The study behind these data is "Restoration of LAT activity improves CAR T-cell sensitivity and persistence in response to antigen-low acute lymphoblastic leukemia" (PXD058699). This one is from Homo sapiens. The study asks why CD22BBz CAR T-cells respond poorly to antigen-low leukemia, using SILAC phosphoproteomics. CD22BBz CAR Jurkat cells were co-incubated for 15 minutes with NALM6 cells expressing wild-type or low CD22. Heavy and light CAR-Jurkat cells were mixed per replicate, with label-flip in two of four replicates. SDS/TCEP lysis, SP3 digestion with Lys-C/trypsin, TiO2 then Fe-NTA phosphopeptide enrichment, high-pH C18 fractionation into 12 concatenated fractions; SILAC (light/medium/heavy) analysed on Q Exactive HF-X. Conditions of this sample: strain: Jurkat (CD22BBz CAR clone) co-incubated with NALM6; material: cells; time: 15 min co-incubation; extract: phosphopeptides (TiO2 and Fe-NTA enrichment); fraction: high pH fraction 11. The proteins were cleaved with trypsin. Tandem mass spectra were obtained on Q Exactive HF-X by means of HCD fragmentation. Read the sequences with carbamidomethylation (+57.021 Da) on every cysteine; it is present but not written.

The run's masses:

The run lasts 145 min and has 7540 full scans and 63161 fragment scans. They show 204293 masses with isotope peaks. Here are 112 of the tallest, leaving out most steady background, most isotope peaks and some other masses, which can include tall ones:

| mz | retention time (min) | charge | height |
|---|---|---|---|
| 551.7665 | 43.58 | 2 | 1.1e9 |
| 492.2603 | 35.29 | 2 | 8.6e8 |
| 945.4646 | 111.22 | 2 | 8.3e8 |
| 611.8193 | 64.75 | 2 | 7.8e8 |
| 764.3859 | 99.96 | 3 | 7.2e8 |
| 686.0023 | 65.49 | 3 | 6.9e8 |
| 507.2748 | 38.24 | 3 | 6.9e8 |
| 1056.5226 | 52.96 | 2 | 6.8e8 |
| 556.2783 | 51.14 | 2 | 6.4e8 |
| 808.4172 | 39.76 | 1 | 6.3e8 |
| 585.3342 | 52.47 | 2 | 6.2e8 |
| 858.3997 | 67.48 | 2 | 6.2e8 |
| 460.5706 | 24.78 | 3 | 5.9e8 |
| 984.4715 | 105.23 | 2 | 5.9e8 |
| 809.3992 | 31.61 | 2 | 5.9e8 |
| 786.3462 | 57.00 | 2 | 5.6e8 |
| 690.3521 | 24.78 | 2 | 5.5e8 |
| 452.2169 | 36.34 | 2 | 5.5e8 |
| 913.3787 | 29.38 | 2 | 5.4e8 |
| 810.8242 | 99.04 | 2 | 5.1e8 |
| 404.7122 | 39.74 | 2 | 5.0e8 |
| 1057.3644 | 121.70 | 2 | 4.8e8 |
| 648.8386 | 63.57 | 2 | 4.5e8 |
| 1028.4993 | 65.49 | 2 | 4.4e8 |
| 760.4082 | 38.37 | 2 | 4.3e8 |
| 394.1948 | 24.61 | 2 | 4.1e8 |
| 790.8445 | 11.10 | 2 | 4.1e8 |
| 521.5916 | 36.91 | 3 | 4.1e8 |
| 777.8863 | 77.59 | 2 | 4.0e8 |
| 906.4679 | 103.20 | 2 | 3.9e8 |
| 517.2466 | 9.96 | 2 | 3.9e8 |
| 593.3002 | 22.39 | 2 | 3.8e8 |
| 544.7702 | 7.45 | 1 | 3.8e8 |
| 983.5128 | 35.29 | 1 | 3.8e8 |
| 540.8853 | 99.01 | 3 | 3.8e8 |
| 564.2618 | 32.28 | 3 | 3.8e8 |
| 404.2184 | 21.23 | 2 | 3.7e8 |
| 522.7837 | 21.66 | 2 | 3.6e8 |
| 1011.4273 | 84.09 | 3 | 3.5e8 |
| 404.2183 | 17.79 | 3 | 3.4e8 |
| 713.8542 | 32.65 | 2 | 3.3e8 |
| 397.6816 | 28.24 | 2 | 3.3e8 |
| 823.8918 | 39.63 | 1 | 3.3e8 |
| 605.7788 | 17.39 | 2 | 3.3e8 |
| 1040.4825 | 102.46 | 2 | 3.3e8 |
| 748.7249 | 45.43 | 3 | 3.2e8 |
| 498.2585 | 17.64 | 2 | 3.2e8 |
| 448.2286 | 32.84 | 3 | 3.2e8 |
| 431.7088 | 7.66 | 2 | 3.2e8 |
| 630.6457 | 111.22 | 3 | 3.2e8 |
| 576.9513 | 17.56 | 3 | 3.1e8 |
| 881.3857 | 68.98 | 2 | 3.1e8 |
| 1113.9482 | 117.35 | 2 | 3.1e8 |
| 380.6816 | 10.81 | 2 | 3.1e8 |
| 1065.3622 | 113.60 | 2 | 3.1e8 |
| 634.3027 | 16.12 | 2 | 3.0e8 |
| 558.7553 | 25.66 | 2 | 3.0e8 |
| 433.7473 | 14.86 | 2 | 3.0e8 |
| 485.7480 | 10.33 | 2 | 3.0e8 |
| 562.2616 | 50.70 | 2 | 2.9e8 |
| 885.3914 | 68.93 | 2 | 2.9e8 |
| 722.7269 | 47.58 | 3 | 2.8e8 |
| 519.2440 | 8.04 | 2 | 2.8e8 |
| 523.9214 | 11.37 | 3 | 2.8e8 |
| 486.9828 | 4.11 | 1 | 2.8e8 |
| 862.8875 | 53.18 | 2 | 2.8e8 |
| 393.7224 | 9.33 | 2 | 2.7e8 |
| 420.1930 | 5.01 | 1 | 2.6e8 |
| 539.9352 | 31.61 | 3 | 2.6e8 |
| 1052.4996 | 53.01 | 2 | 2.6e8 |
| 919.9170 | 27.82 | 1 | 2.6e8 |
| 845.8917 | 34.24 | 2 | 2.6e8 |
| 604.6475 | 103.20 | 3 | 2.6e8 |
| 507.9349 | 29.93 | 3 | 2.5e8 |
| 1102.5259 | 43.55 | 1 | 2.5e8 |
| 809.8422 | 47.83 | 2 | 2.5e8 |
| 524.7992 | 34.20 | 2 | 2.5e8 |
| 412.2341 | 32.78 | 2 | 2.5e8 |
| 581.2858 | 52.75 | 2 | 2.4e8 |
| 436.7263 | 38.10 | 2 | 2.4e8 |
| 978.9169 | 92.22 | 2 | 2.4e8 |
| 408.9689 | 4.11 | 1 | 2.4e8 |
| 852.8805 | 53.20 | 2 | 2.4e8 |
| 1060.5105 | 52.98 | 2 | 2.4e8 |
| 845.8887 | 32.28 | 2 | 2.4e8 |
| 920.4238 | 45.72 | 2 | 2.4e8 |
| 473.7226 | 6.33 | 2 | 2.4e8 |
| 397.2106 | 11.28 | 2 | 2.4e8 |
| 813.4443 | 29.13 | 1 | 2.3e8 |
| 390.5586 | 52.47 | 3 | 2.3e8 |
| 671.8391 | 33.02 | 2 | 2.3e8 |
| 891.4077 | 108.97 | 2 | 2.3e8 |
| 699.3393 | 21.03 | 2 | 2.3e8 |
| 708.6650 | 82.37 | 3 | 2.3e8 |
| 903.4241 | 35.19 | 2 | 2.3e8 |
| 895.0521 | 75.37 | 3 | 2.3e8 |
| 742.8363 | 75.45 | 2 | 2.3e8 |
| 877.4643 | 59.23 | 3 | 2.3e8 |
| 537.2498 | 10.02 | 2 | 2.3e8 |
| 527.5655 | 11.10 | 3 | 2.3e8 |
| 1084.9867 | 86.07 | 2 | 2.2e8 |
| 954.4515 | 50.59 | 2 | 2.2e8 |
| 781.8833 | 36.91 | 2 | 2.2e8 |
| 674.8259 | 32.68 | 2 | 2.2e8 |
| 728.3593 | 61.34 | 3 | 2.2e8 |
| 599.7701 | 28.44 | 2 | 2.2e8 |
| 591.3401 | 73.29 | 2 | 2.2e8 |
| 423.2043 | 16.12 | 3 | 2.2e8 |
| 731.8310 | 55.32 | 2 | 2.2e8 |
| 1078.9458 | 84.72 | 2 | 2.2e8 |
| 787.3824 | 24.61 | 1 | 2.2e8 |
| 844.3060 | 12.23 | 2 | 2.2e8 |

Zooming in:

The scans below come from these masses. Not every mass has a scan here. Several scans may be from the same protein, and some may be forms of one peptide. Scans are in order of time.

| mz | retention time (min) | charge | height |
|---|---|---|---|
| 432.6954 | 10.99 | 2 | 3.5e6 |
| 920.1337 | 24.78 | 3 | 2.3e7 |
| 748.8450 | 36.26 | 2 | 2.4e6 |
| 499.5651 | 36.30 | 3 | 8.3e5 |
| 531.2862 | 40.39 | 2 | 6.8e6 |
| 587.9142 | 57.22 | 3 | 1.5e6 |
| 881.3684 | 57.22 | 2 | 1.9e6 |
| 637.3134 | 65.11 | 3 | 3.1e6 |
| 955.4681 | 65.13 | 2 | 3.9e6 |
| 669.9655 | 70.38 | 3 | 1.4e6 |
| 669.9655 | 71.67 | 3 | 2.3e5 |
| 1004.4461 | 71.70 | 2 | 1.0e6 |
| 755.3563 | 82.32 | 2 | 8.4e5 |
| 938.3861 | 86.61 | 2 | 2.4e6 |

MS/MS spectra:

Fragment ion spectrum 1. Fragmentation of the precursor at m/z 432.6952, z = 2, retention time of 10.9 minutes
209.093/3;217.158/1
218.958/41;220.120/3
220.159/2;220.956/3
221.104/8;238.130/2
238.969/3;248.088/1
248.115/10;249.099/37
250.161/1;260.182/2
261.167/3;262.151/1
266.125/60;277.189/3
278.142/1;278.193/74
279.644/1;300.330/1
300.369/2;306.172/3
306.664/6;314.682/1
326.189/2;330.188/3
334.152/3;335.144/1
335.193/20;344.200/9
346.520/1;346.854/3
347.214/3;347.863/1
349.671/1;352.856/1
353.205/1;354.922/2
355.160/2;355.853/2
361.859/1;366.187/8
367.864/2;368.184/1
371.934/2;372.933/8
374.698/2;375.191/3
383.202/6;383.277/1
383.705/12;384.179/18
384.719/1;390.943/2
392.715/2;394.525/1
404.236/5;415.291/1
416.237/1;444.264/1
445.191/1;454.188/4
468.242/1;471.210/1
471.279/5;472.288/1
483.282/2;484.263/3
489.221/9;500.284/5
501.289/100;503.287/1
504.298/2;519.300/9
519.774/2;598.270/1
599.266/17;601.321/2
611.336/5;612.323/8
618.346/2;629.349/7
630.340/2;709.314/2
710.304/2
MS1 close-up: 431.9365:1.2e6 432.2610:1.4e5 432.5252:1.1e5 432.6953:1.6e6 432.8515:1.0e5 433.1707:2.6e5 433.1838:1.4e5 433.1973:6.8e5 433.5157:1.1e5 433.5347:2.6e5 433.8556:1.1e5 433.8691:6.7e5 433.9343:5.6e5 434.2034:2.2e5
Fragment annotation: 278.193: y2, 445.191: y3, 599.266: y5, 266.125: b2, 260.182: y2-H2O, 261.167: y2-NH3, 347.214: y3-H3PO4, 404.236: y4-H3PO4, 501.289: y5-H3PO4, 629.349: y6-H3PO4, 709.314: y6-H2O, 710.304: y6-NH3, 355.160: y6-H2O 2+, 248.115: b2-H2O, 249.099: b2-NH3, 489.221: b5-H3PO4, 238.130: a2, 383.705: precursor-H3PO4 2+
What it could be:
1. HQPGS[Phospho]PR[Label:13C(6)] (confidence 99%)

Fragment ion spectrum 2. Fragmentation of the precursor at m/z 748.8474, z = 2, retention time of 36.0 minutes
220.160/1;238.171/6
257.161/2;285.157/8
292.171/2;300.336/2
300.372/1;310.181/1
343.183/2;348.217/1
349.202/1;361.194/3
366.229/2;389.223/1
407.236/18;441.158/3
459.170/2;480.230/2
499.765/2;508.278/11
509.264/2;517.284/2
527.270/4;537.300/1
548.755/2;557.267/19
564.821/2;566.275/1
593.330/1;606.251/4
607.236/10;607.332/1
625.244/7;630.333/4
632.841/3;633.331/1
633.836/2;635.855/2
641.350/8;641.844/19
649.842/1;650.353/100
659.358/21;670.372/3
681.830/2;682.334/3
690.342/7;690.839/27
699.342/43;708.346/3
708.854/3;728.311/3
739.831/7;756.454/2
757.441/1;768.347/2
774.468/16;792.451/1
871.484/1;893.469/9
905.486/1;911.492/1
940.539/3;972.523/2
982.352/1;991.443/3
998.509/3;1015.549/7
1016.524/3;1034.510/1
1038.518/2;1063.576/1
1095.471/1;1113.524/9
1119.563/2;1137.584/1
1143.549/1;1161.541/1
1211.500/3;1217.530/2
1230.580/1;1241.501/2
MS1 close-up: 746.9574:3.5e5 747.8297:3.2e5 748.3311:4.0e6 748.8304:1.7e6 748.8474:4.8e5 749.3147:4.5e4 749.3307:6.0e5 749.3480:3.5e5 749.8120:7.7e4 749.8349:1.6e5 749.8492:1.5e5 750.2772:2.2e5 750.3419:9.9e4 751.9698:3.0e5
Fragment annotation: 238.171: y2, 366.229: y3, 774.468: y7, 1038.518: y9, 292.171: b2, 459.170: b3, 220.160: y2-H2O, 348.217: y3-H2O, 349.202: y3-NH3, 756.454: y7-H2O, 757.441: y7-NH3, 940.539: y9-H3PO4, 361.194: b3-H3PO4, 441.158: b3-H2O, 625.244: b5-H3PO4, 1161.541: b10-H3PO4, 1241.501: b10-H2O
What it could be:
1. ER[Label:13C(6)]S[Phospho]PS[Phospho]PPTIQSK[Label:2H(4)] (confidence 80%)

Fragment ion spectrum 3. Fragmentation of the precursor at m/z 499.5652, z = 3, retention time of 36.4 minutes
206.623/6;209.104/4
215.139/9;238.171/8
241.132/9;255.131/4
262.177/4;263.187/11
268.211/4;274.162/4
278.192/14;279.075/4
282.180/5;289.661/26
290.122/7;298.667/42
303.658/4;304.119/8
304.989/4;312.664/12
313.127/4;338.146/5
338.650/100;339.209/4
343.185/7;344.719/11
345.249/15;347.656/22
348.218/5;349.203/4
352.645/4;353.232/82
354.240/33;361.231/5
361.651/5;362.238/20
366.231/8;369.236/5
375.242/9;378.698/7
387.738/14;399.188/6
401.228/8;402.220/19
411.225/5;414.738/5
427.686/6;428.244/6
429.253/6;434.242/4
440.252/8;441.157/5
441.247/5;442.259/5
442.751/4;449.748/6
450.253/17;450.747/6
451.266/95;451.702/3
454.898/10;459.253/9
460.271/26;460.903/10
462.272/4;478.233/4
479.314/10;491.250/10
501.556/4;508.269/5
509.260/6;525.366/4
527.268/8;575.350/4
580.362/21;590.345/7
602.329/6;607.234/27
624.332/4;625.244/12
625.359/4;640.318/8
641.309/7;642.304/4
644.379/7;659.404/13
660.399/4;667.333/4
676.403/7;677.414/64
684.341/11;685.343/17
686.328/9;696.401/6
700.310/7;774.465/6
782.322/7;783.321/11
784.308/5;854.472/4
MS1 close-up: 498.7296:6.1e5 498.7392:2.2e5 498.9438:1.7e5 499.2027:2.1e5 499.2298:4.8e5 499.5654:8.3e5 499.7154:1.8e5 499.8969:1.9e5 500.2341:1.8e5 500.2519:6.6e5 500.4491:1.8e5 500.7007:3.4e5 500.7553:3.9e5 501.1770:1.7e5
Fragment annotation: 238.171: y2, 366.231: y3, 479.314: y4, 580.362: y5, 677.414: y6, 339.209: y6 2+, 774.465: y7, 387.738: y7 2+, 348.218: y3-H2O, 349.203: y3-NH3, 659.404: y6-H2O, 274.162: b2-H2O, 441.157: b3-H2O, 625.244: b5-H3PO4, 313.127: b5-H3PO4 2+, 361.651: b6-H3PO4 2+
What it could be:
1. ER[Label:13C(6)]S[Phospho]PS[Phospho]PPTIQSK[Label:2H(4)] (confidence 99%)

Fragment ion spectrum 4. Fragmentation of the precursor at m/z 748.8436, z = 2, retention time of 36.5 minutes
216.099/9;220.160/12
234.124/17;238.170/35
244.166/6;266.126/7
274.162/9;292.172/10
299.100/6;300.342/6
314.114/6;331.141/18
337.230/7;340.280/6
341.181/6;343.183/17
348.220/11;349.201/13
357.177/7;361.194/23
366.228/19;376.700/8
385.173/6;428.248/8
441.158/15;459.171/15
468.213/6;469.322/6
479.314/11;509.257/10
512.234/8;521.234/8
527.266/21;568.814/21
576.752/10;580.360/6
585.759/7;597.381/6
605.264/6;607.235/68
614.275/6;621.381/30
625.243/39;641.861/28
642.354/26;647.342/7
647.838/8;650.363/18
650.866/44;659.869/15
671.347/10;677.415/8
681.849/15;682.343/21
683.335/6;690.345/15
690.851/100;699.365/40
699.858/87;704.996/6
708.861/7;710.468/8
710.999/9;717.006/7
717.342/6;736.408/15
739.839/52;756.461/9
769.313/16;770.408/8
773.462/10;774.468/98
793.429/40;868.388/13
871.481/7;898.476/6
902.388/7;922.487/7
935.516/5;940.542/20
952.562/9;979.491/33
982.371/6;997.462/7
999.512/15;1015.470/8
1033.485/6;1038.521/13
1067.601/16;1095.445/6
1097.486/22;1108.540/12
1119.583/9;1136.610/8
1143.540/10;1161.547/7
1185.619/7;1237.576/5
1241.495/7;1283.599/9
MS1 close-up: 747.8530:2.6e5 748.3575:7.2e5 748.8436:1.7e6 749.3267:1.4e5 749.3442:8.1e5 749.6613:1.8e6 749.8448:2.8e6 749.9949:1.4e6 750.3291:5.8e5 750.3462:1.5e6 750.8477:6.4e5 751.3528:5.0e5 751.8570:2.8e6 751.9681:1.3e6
Same neutral mass as scan 3, in a different charge state and at about the same time. The peaks in common include that scan's y2, y3, y4, y5, y6 and y7.
Fragment annotation: 238.170: y2, 366.228: y3, 479.314: y4, 580.360: y5, 677.415: y6, 774.468: y7, 1038.521: y9, 292.172: b2, 459.171: b3, 220.160: y2-H2O, 348.220: y3-H2O, 349.201: y3-NH3, 756.461: y7-H2O, 940.542: y9-H3PO4, 274.162: b2-H2O, 361.194: b3-H3PO4, 441.158: b3-H2O, 625.243: b5-H3PO4, 1033.485: b9-H3PO4, 1161.547: b10-H3PO4, 699.858: precursor-H3PO4 2+, 739.839: precursor-H2O 2+
What it could be:
1. ER[Label:13C(6)]S[Phospho]PS[Phospho]PPTIQSK[Label:2H(4)] (confidence 99%)

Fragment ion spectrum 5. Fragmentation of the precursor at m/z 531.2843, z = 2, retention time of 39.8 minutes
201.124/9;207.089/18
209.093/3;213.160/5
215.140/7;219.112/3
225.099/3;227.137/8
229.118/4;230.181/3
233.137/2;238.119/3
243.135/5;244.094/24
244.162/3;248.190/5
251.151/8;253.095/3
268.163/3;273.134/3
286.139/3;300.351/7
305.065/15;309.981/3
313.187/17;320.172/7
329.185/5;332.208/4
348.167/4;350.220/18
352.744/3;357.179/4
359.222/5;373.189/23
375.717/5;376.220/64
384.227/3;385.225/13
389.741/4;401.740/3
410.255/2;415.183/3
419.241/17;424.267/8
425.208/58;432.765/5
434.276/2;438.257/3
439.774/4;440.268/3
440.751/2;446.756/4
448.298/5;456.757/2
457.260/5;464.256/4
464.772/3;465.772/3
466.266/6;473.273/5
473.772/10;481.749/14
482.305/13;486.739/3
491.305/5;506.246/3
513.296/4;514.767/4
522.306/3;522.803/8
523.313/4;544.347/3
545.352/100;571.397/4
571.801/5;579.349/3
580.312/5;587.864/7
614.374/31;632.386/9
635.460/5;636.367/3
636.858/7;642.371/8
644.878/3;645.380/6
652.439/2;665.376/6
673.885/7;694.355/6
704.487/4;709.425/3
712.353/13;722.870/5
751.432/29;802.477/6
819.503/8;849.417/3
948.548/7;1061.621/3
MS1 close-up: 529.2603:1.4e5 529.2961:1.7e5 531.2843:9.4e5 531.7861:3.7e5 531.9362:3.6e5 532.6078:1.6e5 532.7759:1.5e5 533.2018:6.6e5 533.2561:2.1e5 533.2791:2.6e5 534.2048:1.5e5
Fragment annotation: 448.298: y4, 545.352: y5, 712.353: y6, 849.417: y7, 425.208: y7 2+, 481.749: y8 2+, 213.160: b2, 350.220: b3, 614.374: y6-H3PO4, 348.167: y6-NH3 2+, 751.432: y7-H3PO4, 376.220: y7-H3PO4 2+, 432.765: y8-H3PO4 2+, 332.208: b3-H2O, 419.241: b4-H3PO4, 251.151: int. LH, 305.065: int. HS[Phospho]
What it could be:
1. VLHS[Phospho]PPAVR[Label:13C(6)] (confidence 99%)

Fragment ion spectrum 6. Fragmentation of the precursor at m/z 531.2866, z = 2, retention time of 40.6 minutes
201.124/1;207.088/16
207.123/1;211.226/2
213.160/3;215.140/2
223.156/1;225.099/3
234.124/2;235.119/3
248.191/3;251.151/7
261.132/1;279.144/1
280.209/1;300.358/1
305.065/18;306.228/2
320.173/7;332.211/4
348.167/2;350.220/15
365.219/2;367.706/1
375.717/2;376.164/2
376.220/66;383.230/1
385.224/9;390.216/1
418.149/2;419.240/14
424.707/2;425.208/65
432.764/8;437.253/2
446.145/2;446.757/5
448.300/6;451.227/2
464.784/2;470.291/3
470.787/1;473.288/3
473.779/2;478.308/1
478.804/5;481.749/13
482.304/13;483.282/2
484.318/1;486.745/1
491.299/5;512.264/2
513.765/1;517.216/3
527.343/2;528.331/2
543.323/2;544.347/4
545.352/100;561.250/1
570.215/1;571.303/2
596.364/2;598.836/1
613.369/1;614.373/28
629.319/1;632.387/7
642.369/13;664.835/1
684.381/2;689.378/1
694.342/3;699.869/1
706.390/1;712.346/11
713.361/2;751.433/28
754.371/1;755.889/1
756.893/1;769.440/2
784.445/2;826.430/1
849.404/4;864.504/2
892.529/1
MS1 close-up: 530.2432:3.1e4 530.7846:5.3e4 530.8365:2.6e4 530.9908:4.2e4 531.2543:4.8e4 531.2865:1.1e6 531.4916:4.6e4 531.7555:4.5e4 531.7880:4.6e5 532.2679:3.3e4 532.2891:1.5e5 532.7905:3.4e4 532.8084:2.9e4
The same precursor as scan 5. Recurring here: scan 5's b2, b3, y4, y5, y6, y7, y7 2+ and y8 2+.
Fragment annotation: 280.209: y2, 448.300: y4, 545.352: y5, 712.346: y6, 849.404: y7, 425.208: y7 2+, 481.749: y8 2+, 213.160: b2, 350.220: b3, 517.216: b4, 528.331: y5-NH3, 614.373: y6-H3PO4, 694.342: y6-H2O, 348.167: y6-NH3 2+, 751.433: y7-H3PO4, 376.220: y7-H3PO4 2+, 864.504: y8-H3PO4, 432.764: y8-H3PO4 2+, 332.211: b3-H2O, 419.240: b4-H3PO4, 684.381: b7-H3PO4, 223.156: int. LH-CO, 251.151: int. LH, 305.065: int. HS[Phospho], 365.219: int. PPAV, 418.149: int. LHS[Phospho]
What it could be:
1. VLHS[Phospho]PPAVR[Label:13C(6)] (confidence 99%)

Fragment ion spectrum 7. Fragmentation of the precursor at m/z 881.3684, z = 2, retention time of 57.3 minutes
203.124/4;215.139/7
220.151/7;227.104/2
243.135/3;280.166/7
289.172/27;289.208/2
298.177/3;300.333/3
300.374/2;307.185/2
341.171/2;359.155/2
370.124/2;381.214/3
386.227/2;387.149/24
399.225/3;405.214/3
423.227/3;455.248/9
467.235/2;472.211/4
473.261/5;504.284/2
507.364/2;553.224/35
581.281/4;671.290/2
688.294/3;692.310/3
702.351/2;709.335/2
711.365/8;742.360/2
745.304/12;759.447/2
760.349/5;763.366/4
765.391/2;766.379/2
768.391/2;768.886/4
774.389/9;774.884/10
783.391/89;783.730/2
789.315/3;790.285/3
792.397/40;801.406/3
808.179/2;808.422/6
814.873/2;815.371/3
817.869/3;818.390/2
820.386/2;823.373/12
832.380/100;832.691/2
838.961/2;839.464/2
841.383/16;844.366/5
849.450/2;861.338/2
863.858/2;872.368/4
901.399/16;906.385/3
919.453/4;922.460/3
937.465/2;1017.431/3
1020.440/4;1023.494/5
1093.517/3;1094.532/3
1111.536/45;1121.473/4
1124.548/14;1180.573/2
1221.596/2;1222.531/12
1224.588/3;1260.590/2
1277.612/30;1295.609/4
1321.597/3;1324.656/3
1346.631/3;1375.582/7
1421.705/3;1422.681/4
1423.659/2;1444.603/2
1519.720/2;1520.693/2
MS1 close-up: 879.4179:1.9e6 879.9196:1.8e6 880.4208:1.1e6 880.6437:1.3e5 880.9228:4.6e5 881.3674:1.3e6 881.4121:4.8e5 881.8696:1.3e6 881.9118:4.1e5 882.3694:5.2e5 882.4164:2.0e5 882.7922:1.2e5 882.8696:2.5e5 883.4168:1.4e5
Fragment annotation: 341.171: y2, 472.211: y3, 688.294: y5, 745.304: y6, 844.366: y7, 901.399: y8, 1111.536: y10, 1375.582: y12, 220.151: b2, 387.149: b3, 861.338: b7, 1017.431: b9, 1093.517: y10-H2O, 1180.573: y11-H3PO4, 1277.612: y12-H3PO4, 1444.603: y13-H3PO4, 203.124: b2-NH3, 289.172: b3-H3PO4, 370.124: b3-NH3, 386.227: b4-H3PO4, 553.224: b5-H3PO4, 763.366: b7-H3PO4, 820.386: b8-H3PO4, 919.453: b9-H3PO4, 359.155: a3, 832.380: precursor-H3PO4 2+, 872.368: precursor-H2O 2+
What it could be:
1. GR[Label:13C(6)]S[Phospho]PS[Phospho]PIGVGSEMCR[Label:13C(6)] (confidence 99%)

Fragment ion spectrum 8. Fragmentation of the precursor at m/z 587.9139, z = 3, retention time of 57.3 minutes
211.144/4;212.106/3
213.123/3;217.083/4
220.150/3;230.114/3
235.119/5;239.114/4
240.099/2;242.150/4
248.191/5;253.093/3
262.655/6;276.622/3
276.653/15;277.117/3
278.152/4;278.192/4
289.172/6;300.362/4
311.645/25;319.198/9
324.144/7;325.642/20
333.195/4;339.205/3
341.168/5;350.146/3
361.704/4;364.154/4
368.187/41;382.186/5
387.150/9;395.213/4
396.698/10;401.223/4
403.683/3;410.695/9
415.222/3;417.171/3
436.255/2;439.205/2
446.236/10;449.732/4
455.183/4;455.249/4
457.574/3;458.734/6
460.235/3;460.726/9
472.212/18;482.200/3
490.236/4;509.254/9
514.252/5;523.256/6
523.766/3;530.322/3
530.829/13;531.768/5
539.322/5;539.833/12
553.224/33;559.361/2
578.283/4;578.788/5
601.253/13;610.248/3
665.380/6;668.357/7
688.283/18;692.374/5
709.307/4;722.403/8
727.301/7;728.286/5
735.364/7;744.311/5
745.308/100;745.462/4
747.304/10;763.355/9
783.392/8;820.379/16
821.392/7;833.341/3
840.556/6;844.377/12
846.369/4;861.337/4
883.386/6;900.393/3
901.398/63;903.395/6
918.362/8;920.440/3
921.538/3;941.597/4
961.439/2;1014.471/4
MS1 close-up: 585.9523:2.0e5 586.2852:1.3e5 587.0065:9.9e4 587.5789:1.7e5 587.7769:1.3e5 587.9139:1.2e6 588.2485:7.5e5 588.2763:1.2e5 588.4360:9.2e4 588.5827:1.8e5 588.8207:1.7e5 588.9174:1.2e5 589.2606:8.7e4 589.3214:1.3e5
Same neutral mass as scan 7, in a different charge state and at about the same time. Shared peaks include that scan's b3, b7, y2, y3, y5, y6, y7 and y8.
Fragment annotation: 341.168: y2, 472.212: y3, 601.253: y4, 688.283: y5, 745.308: y6, 844.377: y7, 901.398: y8, 1014.471: y9, 220.150: b2, 387.150: b3, 861.337: b7, 918.362: b8, 324.144: y2-NH3, 455.183: y3-NH3, 727.301: y6-H2O, 728.286: y6-NH3, 364.154: y6-H2O 2+, 883.386: y8-H2O, 289.172: b3-H3PO4, 553.224: b5-H3PO4, 277.117: b5-H3PO4 2+, 325.642: b6-H3PO4 2+, 763.355: b7-H3PO4, 382.186: b7-H3PO4 2+, 820.379: b8-H3PO4, 410.695: b8-H3PO4 2+, 460.235: b9-H3PO4 2+, 833.341: a7, 211.144: int. PI, 217.083: int. SE
What it could be:
1. GR[Label:13C(6)]S[Phospho]PS[Phospho]PIGVGSEMCR[Label:13C(6)] (confidence 99%)

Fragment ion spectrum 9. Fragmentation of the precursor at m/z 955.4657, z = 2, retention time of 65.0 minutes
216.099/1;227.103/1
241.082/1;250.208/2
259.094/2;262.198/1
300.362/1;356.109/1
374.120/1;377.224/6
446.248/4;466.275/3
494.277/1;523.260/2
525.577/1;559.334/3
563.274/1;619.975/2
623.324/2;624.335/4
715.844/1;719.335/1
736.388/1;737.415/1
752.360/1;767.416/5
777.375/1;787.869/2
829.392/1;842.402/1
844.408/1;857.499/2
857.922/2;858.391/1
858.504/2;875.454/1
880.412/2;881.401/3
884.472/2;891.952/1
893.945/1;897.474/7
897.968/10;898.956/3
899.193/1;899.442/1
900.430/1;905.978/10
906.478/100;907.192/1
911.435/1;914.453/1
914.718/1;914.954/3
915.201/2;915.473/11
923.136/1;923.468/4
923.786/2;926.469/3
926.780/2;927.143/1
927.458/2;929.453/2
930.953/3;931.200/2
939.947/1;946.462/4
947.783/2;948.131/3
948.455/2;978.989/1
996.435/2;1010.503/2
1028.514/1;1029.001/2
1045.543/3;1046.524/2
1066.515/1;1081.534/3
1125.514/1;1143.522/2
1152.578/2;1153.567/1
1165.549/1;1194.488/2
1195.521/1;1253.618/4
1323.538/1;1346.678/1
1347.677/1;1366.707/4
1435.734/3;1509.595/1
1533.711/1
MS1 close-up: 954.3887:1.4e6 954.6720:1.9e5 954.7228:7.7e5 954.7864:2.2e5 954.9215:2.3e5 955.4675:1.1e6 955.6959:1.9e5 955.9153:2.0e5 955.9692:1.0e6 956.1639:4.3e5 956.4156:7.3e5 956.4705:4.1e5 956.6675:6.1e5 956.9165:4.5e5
Fragment annotation: 466.275: y4, 767.416: y7, 1010.503: y10, 1081.534: y11, 1152.578: y12, 1253.618: y13, 1366.707: y14, 1533.711: y15, 262.198: b2, 377.224: b3, 829.392: b7, 900.430: b8, 1143.522: b11, 1435.734: y15-H3PO4, 446.248: b4-H3PO4, 559.334: b5-H3PO4, 1045.543: b11-H3PO4, 1125.514: b11-H2O, 1346.678: b14-H3PO4, 906.478: precursor-H3PO4 2+, 946.462: precursor-H2O 2+, 1347.677: b14-H3PO4 M+1
What it could be:
1. R[Label:13C(6)]VDS[Phospho]ITAAGGEGPFPTSR[Label:13C(6)] (confidence 99%)

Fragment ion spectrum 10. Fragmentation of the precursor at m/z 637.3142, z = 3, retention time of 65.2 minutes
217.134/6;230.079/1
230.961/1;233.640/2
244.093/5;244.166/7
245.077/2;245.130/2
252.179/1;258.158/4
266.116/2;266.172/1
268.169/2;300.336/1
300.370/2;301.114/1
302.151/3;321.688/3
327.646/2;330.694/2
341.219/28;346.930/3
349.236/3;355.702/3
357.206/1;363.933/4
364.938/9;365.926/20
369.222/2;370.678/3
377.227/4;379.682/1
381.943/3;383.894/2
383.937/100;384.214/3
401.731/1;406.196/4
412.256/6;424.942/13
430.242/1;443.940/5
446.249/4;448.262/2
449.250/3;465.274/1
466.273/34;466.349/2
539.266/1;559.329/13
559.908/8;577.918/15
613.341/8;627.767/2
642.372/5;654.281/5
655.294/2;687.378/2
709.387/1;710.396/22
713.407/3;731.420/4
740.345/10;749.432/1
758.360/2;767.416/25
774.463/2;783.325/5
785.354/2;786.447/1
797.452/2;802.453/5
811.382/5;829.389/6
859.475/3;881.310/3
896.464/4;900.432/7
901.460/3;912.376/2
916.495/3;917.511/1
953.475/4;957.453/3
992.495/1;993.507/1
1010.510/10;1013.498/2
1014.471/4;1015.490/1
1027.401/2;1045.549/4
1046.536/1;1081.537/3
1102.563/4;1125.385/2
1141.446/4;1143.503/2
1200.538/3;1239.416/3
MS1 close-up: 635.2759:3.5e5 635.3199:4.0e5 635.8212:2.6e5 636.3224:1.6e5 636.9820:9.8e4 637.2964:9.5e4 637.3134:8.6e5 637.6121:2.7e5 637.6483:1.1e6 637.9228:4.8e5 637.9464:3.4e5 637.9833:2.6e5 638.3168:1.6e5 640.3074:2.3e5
Same neutral mass as scan 9, in a different charge state and at about the same time. The peaks in common include that scan's b3, b7, b8, b11, y4, y7, y10 and y11.
Fragment annotation: 268.169: y2, 369.222: y3, 466.273: y4, 233.640: y4 2+, 613.341: y5, 710.396: y6, 355.702: y6 2+, 767.416: y7, 384.214: y7 2+, 896.464: y8, 953.475: y9, 1010.510: y10, 1081.537: y11, 377.227: b3, 758.360: b6, 379.682: b6 2+, 829.389: b7, 900.432: b8, 957.453: b9, 1014.471: b10, 1143.503: b11, 1200.538: b12, 448.262: y4-H2O, 449.250: y4-NH3, 992.495: y10-H2O, 446.249: b4-H3PO4, 559.329: b5-H3PO4, 740.345: b6-H2O, 330.694: b6-H3PO4 2+, 370.678: b6-H2O 2+, 731.420: b7-H3PO4, 811.382: b7-H2O, 406.196: b7-H2O 2+, 802.453: b8-H3PO4, 401.731: b8-H3PO4 2+, 859.475: b9-H3PO4, 430.242: b9-H3PO4 2+, 916.495: b10-H3PO4, 1045.549: b11-H3PO4, 1102.563: b12-H3PO4, 349.236: a3, 217.134: int. PF-CO, 244.093: int. GGE, 245.130: int. PF, 301.114: int. GGEG, 302.151: int. GPF, 993.507: y10-H2O M+1
What it could be:
1. R[Label:13C(6)]VDS[Phospho]ITAAGGEGPFPTSR[Label:13C(6)] (confidence 99%)

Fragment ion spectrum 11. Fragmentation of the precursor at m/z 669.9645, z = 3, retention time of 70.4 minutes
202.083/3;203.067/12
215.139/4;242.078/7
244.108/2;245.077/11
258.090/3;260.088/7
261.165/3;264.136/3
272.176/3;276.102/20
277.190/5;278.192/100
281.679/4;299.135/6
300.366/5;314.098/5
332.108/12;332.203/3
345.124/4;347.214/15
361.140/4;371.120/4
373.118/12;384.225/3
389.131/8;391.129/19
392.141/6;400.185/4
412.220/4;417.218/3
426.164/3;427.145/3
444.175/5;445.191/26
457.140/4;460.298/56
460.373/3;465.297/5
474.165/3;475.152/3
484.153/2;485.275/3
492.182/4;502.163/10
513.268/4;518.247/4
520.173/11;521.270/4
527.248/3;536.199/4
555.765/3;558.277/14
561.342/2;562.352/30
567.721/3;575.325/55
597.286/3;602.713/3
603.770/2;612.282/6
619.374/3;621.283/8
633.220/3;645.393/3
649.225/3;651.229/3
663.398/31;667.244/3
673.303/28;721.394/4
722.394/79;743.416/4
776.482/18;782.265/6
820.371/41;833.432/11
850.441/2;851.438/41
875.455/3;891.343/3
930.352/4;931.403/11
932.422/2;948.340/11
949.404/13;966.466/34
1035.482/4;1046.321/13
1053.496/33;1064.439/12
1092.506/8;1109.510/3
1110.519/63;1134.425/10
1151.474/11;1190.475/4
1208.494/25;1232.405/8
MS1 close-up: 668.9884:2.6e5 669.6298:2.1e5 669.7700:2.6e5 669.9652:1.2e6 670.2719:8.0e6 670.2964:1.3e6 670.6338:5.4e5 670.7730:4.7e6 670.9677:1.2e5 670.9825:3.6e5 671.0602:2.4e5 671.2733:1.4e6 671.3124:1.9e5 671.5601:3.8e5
Fragment annotation: 465.297: y4, 562.352: y5, 281.679: y5 2+, 663.398: y6, 332.203: y6 2+, 776.482: y7, 1046.321: b10, 1232.405: b11, 645.393: y6-H2O, 314.098: b5-H2O 2+, 948.340: b10-H3PO4, 1134.425: b11-H3PO4, 567.721: b11-H3PO4 2+
What it could be:
1. K[Label:2H(4)]DDS[Phospho]DDDGGGWITPSNIK[Label:2H(4)] (confidence 75%)

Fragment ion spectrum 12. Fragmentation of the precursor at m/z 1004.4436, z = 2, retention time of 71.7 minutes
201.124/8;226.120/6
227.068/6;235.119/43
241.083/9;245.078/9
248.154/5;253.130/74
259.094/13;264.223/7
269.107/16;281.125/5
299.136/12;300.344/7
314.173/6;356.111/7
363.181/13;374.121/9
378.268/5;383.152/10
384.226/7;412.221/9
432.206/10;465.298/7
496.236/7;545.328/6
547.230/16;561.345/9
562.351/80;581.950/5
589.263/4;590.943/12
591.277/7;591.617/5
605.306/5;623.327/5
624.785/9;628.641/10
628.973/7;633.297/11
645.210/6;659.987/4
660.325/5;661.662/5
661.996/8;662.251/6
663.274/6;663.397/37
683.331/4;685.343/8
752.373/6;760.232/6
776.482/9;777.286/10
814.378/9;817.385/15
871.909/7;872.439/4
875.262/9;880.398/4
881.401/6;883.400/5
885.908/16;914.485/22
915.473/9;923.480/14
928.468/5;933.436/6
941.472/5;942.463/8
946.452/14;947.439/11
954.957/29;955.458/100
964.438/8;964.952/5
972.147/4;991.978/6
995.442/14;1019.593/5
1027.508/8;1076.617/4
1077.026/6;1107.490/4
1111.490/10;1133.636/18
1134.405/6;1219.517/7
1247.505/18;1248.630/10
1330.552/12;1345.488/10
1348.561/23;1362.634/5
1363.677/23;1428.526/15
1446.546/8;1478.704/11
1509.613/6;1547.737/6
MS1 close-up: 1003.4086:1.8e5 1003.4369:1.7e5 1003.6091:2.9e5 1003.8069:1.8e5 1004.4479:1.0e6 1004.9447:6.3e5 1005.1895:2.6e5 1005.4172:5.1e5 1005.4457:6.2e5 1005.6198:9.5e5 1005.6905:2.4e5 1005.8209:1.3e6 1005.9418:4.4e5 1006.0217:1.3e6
Fragment annotation: 264.223: y2, 378.268: y3, 465.298: y4, 562.351: y5, 663.397: y6, 776.482: y7, 1019.593: y9, 1076.617: y10, 1133.636: y11, 1248.630: y12, 1363.677: y13, 1478.704: y14, 248.154: b2, 363.181: b3, 645.210: b5, 760.232: b6, 875.262: b7, 1345.488: b12, 1446.546: b13, 545.328: y5-NH3, 1547.737: y15-H3PO4, 432.206: b4-H3PO4, 547.230: b5-H3PO4, 662.251: b6-H3PO4, 777.286: b7-H3PO4, 1134.405: b11-H3PO4, 1247.505: b12-H3PO4, 1348.561: b13-H3PO4, 1428.526: b13-H2O, 880.398: b17-H3PO4 2+, 955.458: precursor-H3PO4 2+, 995.442: precursor-H2O 2+, 281.125: int. PSN-H2O, 299.136: int. PSN, 412.221: int. PSNI
What it could be:
1. K[Label:2H(4)]DDS[Phospho]DDDGGGWITPSNIK[Label:2H(4)] (confidence 99%)

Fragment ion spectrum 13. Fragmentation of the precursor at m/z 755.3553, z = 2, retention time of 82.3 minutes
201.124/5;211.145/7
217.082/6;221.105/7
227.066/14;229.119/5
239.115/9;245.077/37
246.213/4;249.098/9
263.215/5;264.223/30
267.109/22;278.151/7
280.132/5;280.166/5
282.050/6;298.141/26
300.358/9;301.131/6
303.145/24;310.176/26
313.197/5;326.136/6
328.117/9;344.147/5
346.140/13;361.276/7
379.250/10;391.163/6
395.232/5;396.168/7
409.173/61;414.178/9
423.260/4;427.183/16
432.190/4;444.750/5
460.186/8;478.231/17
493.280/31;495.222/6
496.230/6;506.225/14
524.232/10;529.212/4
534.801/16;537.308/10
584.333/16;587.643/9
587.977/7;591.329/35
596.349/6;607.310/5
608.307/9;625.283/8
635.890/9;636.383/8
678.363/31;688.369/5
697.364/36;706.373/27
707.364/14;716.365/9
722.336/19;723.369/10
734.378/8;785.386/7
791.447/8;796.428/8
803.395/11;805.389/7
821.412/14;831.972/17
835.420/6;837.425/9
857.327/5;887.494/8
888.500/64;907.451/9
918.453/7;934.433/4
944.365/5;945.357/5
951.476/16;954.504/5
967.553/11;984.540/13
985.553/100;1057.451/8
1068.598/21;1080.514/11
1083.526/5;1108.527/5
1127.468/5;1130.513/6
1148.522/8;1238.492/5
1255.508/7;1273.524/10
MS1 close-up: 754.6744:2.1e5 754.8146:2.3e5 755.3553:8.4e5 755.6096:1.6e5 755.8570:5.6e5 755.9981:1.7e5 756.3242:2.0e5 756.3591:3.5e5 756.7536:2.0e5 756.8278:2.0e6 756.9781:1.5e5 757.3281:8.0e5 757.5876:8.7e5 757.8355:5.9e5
Fragment annotation: 264.223: y2, 379.250: y3, 591.329: y5, 678.363: y6, 791.447: y7, 888.500: y8, 444.750: y8 2+, 985.553: y9, 493.280: y9 2+, 245.077: b2, 344.147: b3, 246.213: y2-H2O, 1068.598: y10-H3PO4, 534.801: y10-H3PO4 2+, 584.333: y11-H3PO4 2+, 227.066: b2-H2O, 326.136: b3-H2O, 427.183: b4-H3PO4, 524.232: b5-H3PO4, 734.378: b7-H3PO4, 821.412: b8-H3PO4, 918.453: b9-H3PO4, 1148.522: b11-H3PO4, 217.082: a2, 706.373: precursor-H3PO4 2+, 201.124: int. LS, 211.145: int. PL, 229.119: int. DL, 328.117: int. PDD, 395.232: int. PPLS, 607.310: int. PPLSPD, 625.283: int. PLSPDD
What it could be:
1. EDVT[Phospho]PPLSPDDLK[Label:2H(4)] (confidence 99%)

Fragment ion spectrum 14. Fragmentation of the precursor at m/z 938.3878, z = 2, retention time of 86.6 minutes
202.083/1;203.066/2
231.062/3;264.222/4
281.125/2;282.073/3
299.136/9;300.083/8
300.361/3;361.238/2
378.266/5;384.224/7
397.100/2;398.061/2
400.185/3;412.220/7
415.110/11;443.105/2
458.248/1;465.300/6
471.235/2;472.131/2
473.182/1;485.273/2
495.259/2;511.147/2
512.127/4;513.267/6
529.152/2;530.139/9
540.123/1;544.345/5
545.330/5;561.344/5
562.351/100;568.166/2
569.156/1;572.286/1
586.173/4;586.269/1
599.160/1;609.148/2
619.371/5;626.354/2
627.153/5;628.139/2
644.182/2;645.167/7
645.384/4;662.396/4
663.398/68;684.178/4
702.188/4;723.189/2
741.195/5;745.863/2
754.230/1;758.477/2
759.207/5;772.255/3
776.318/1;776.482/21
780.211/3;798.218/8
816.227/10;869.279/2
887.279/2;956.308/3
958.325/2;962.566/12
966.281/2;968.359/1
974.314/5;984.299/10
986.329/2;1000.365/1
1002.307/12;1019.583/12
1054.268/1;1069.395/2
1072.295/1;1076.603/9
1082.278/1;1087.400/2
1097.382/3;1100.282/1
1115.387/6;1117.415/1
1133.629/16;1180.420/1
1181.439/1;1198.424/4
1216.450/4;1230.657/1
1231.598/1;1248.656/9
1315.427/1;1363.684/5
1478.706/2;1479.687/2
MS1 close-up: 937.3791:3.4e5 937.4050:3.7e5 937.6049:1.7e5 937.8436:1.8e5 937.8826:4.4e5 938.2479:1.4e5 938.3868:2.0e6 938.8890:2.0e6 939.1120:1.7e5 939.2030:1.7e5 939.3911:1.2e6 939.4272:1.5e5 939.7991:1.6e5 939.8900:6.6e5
Relative to scan 12, this peptide measures about 132.11 Da lighter. The peaks in common include that scan's y6, y7, y9, y10, y11, y12, y13 and y14. Moved by the same mass: that scan's b3 to 231.062 (b2 here).
Fragment annotation: 264.222: y2, 378.266: y3, 465.300: y4, 562.351: y5, 663.398: y6, 776.482: y7, 962.566: y8, 1019.583: y9, 1076.603: y10, 1133.629: y11, 1248.656: y12, 1363.684: y13, 1478.706: y14, 231.062: b2, 398.061: b3, 1100.282: b10, 361.238: y3-NH3, 544.345: y5-H2O, 545.330: y5-NH3, 645.384: y6-H2O, 758.477: y7-H2O, 300.083: b3-H3PO4, 415.110: b4-H3PO4, 530.139: b5-H3PO4, 645.167: b6-H3PO4, 702.188: b7-H3PO4, 759.207: b8-H3PO4, 816.227: b9-H3PO4, 1002.307: b10-H3PO4, 1082.278: b10-H2O, 1115.387: b11-H3PO4, 1216.450: b12-H3PO4, 203.066: a2, 1072.295: a10, 202.083: int. SN, 281.125: int. PSN-H2O, 299.136: int. PSN, 400.185: int. TPSN, 412.220: int. PSNI
What it could be:
1. DDS[Phospho]DDDGGGWITPSNIK[Label:2H(4)] (confidence 99%)

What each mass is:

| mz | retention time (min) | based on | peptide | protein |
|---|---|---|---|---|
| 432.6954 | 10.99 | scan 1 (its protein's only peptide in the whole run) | HQPGS[Phospho]PR[Label:13C(6)] | YIPF1 (rests on one peptide) |
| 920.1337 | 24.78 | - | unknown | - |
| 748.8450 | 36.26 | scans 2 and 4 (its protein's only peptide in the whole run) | ER[Label:13C(6)]S[Phospho]PS[Phospho]PPTIQSK[Label:2H(4)] | GSE1 (rests on one peptide) |
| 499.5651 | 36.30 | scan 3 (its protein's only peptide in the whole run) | ER[Label:13C(6)]S[Phospho]PS[Phospho]PPTIQSK[Label:2H(4)] | GSE1 (rests on one peptide) |
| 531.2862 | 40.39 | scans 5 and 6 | VLHS[Phospho]PPAVR[Label:13C(6)] | MTCL1 |
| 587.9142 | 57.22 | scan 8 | GR[Label:13C(6)]S[Phospho]PS[Phospho]PIGVGSEMCR[Label:13C(6)] | MTCL1 |
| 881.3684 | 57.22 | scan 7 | GR[Label:13C(6)]S[Phospho]PS[Phospho]PIGVGSEMCR[Label:13C(6)] | MTCL1 |
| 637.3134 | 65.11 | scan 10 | R[Label:13C(6)]VDS[Phospho]ITAAGGEGPFPTSR[Label:13C(6)] | MTCL1 |
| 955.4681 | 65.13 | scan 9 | R[Label:13C(6)]VDS[Phospho]ITAAGGEGPFPTSR[Label:13C(6)] | MTCL1 |
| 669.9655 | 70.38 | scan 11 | K[Label:2H(4)]DDS[Phospho]DDDGGGWITPSNIK[Label:2H(4)] (uncertain) | NOB1, if the peptide is right |
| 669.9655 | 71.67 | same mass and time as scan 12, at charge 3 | K[Label:2H(4)]DDS[Phospho]DDDGGGWITPSNIK[Label:2H(4)] | NOB1 |
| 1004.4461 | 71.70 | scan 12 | K[Label:2H(4)]DDS[Phospho]DDDGGGWITPSNIK[Label:2H(4)] | NOB1 |
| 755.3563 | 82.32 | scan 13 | EDVT[Phospho]PPLSPDDLK[Label:2H(4)] | MTCL1 |
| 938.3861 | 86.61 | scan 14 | DDS[Phospho]DDDGGGWITPSNIK[Label:2H(4)] | NOB1 |

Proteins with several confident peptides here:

- Scans 5, 6, 7, 8, 9, 10 and 13: 4 peptides of Microtubule cross-linking factor 1 (MTCL1, Q9Y4B5). These scans cover residues 1414-1426, 1511-1537 and 1810-1824 of its 1905 residues.
- Scans 12 and 14: 2 peptides of RNA-binding protein NOB1 (NOB1, Q9ULX3). These scans cover residues 198-215 of its 412 residues. Scan 11 may belong here too.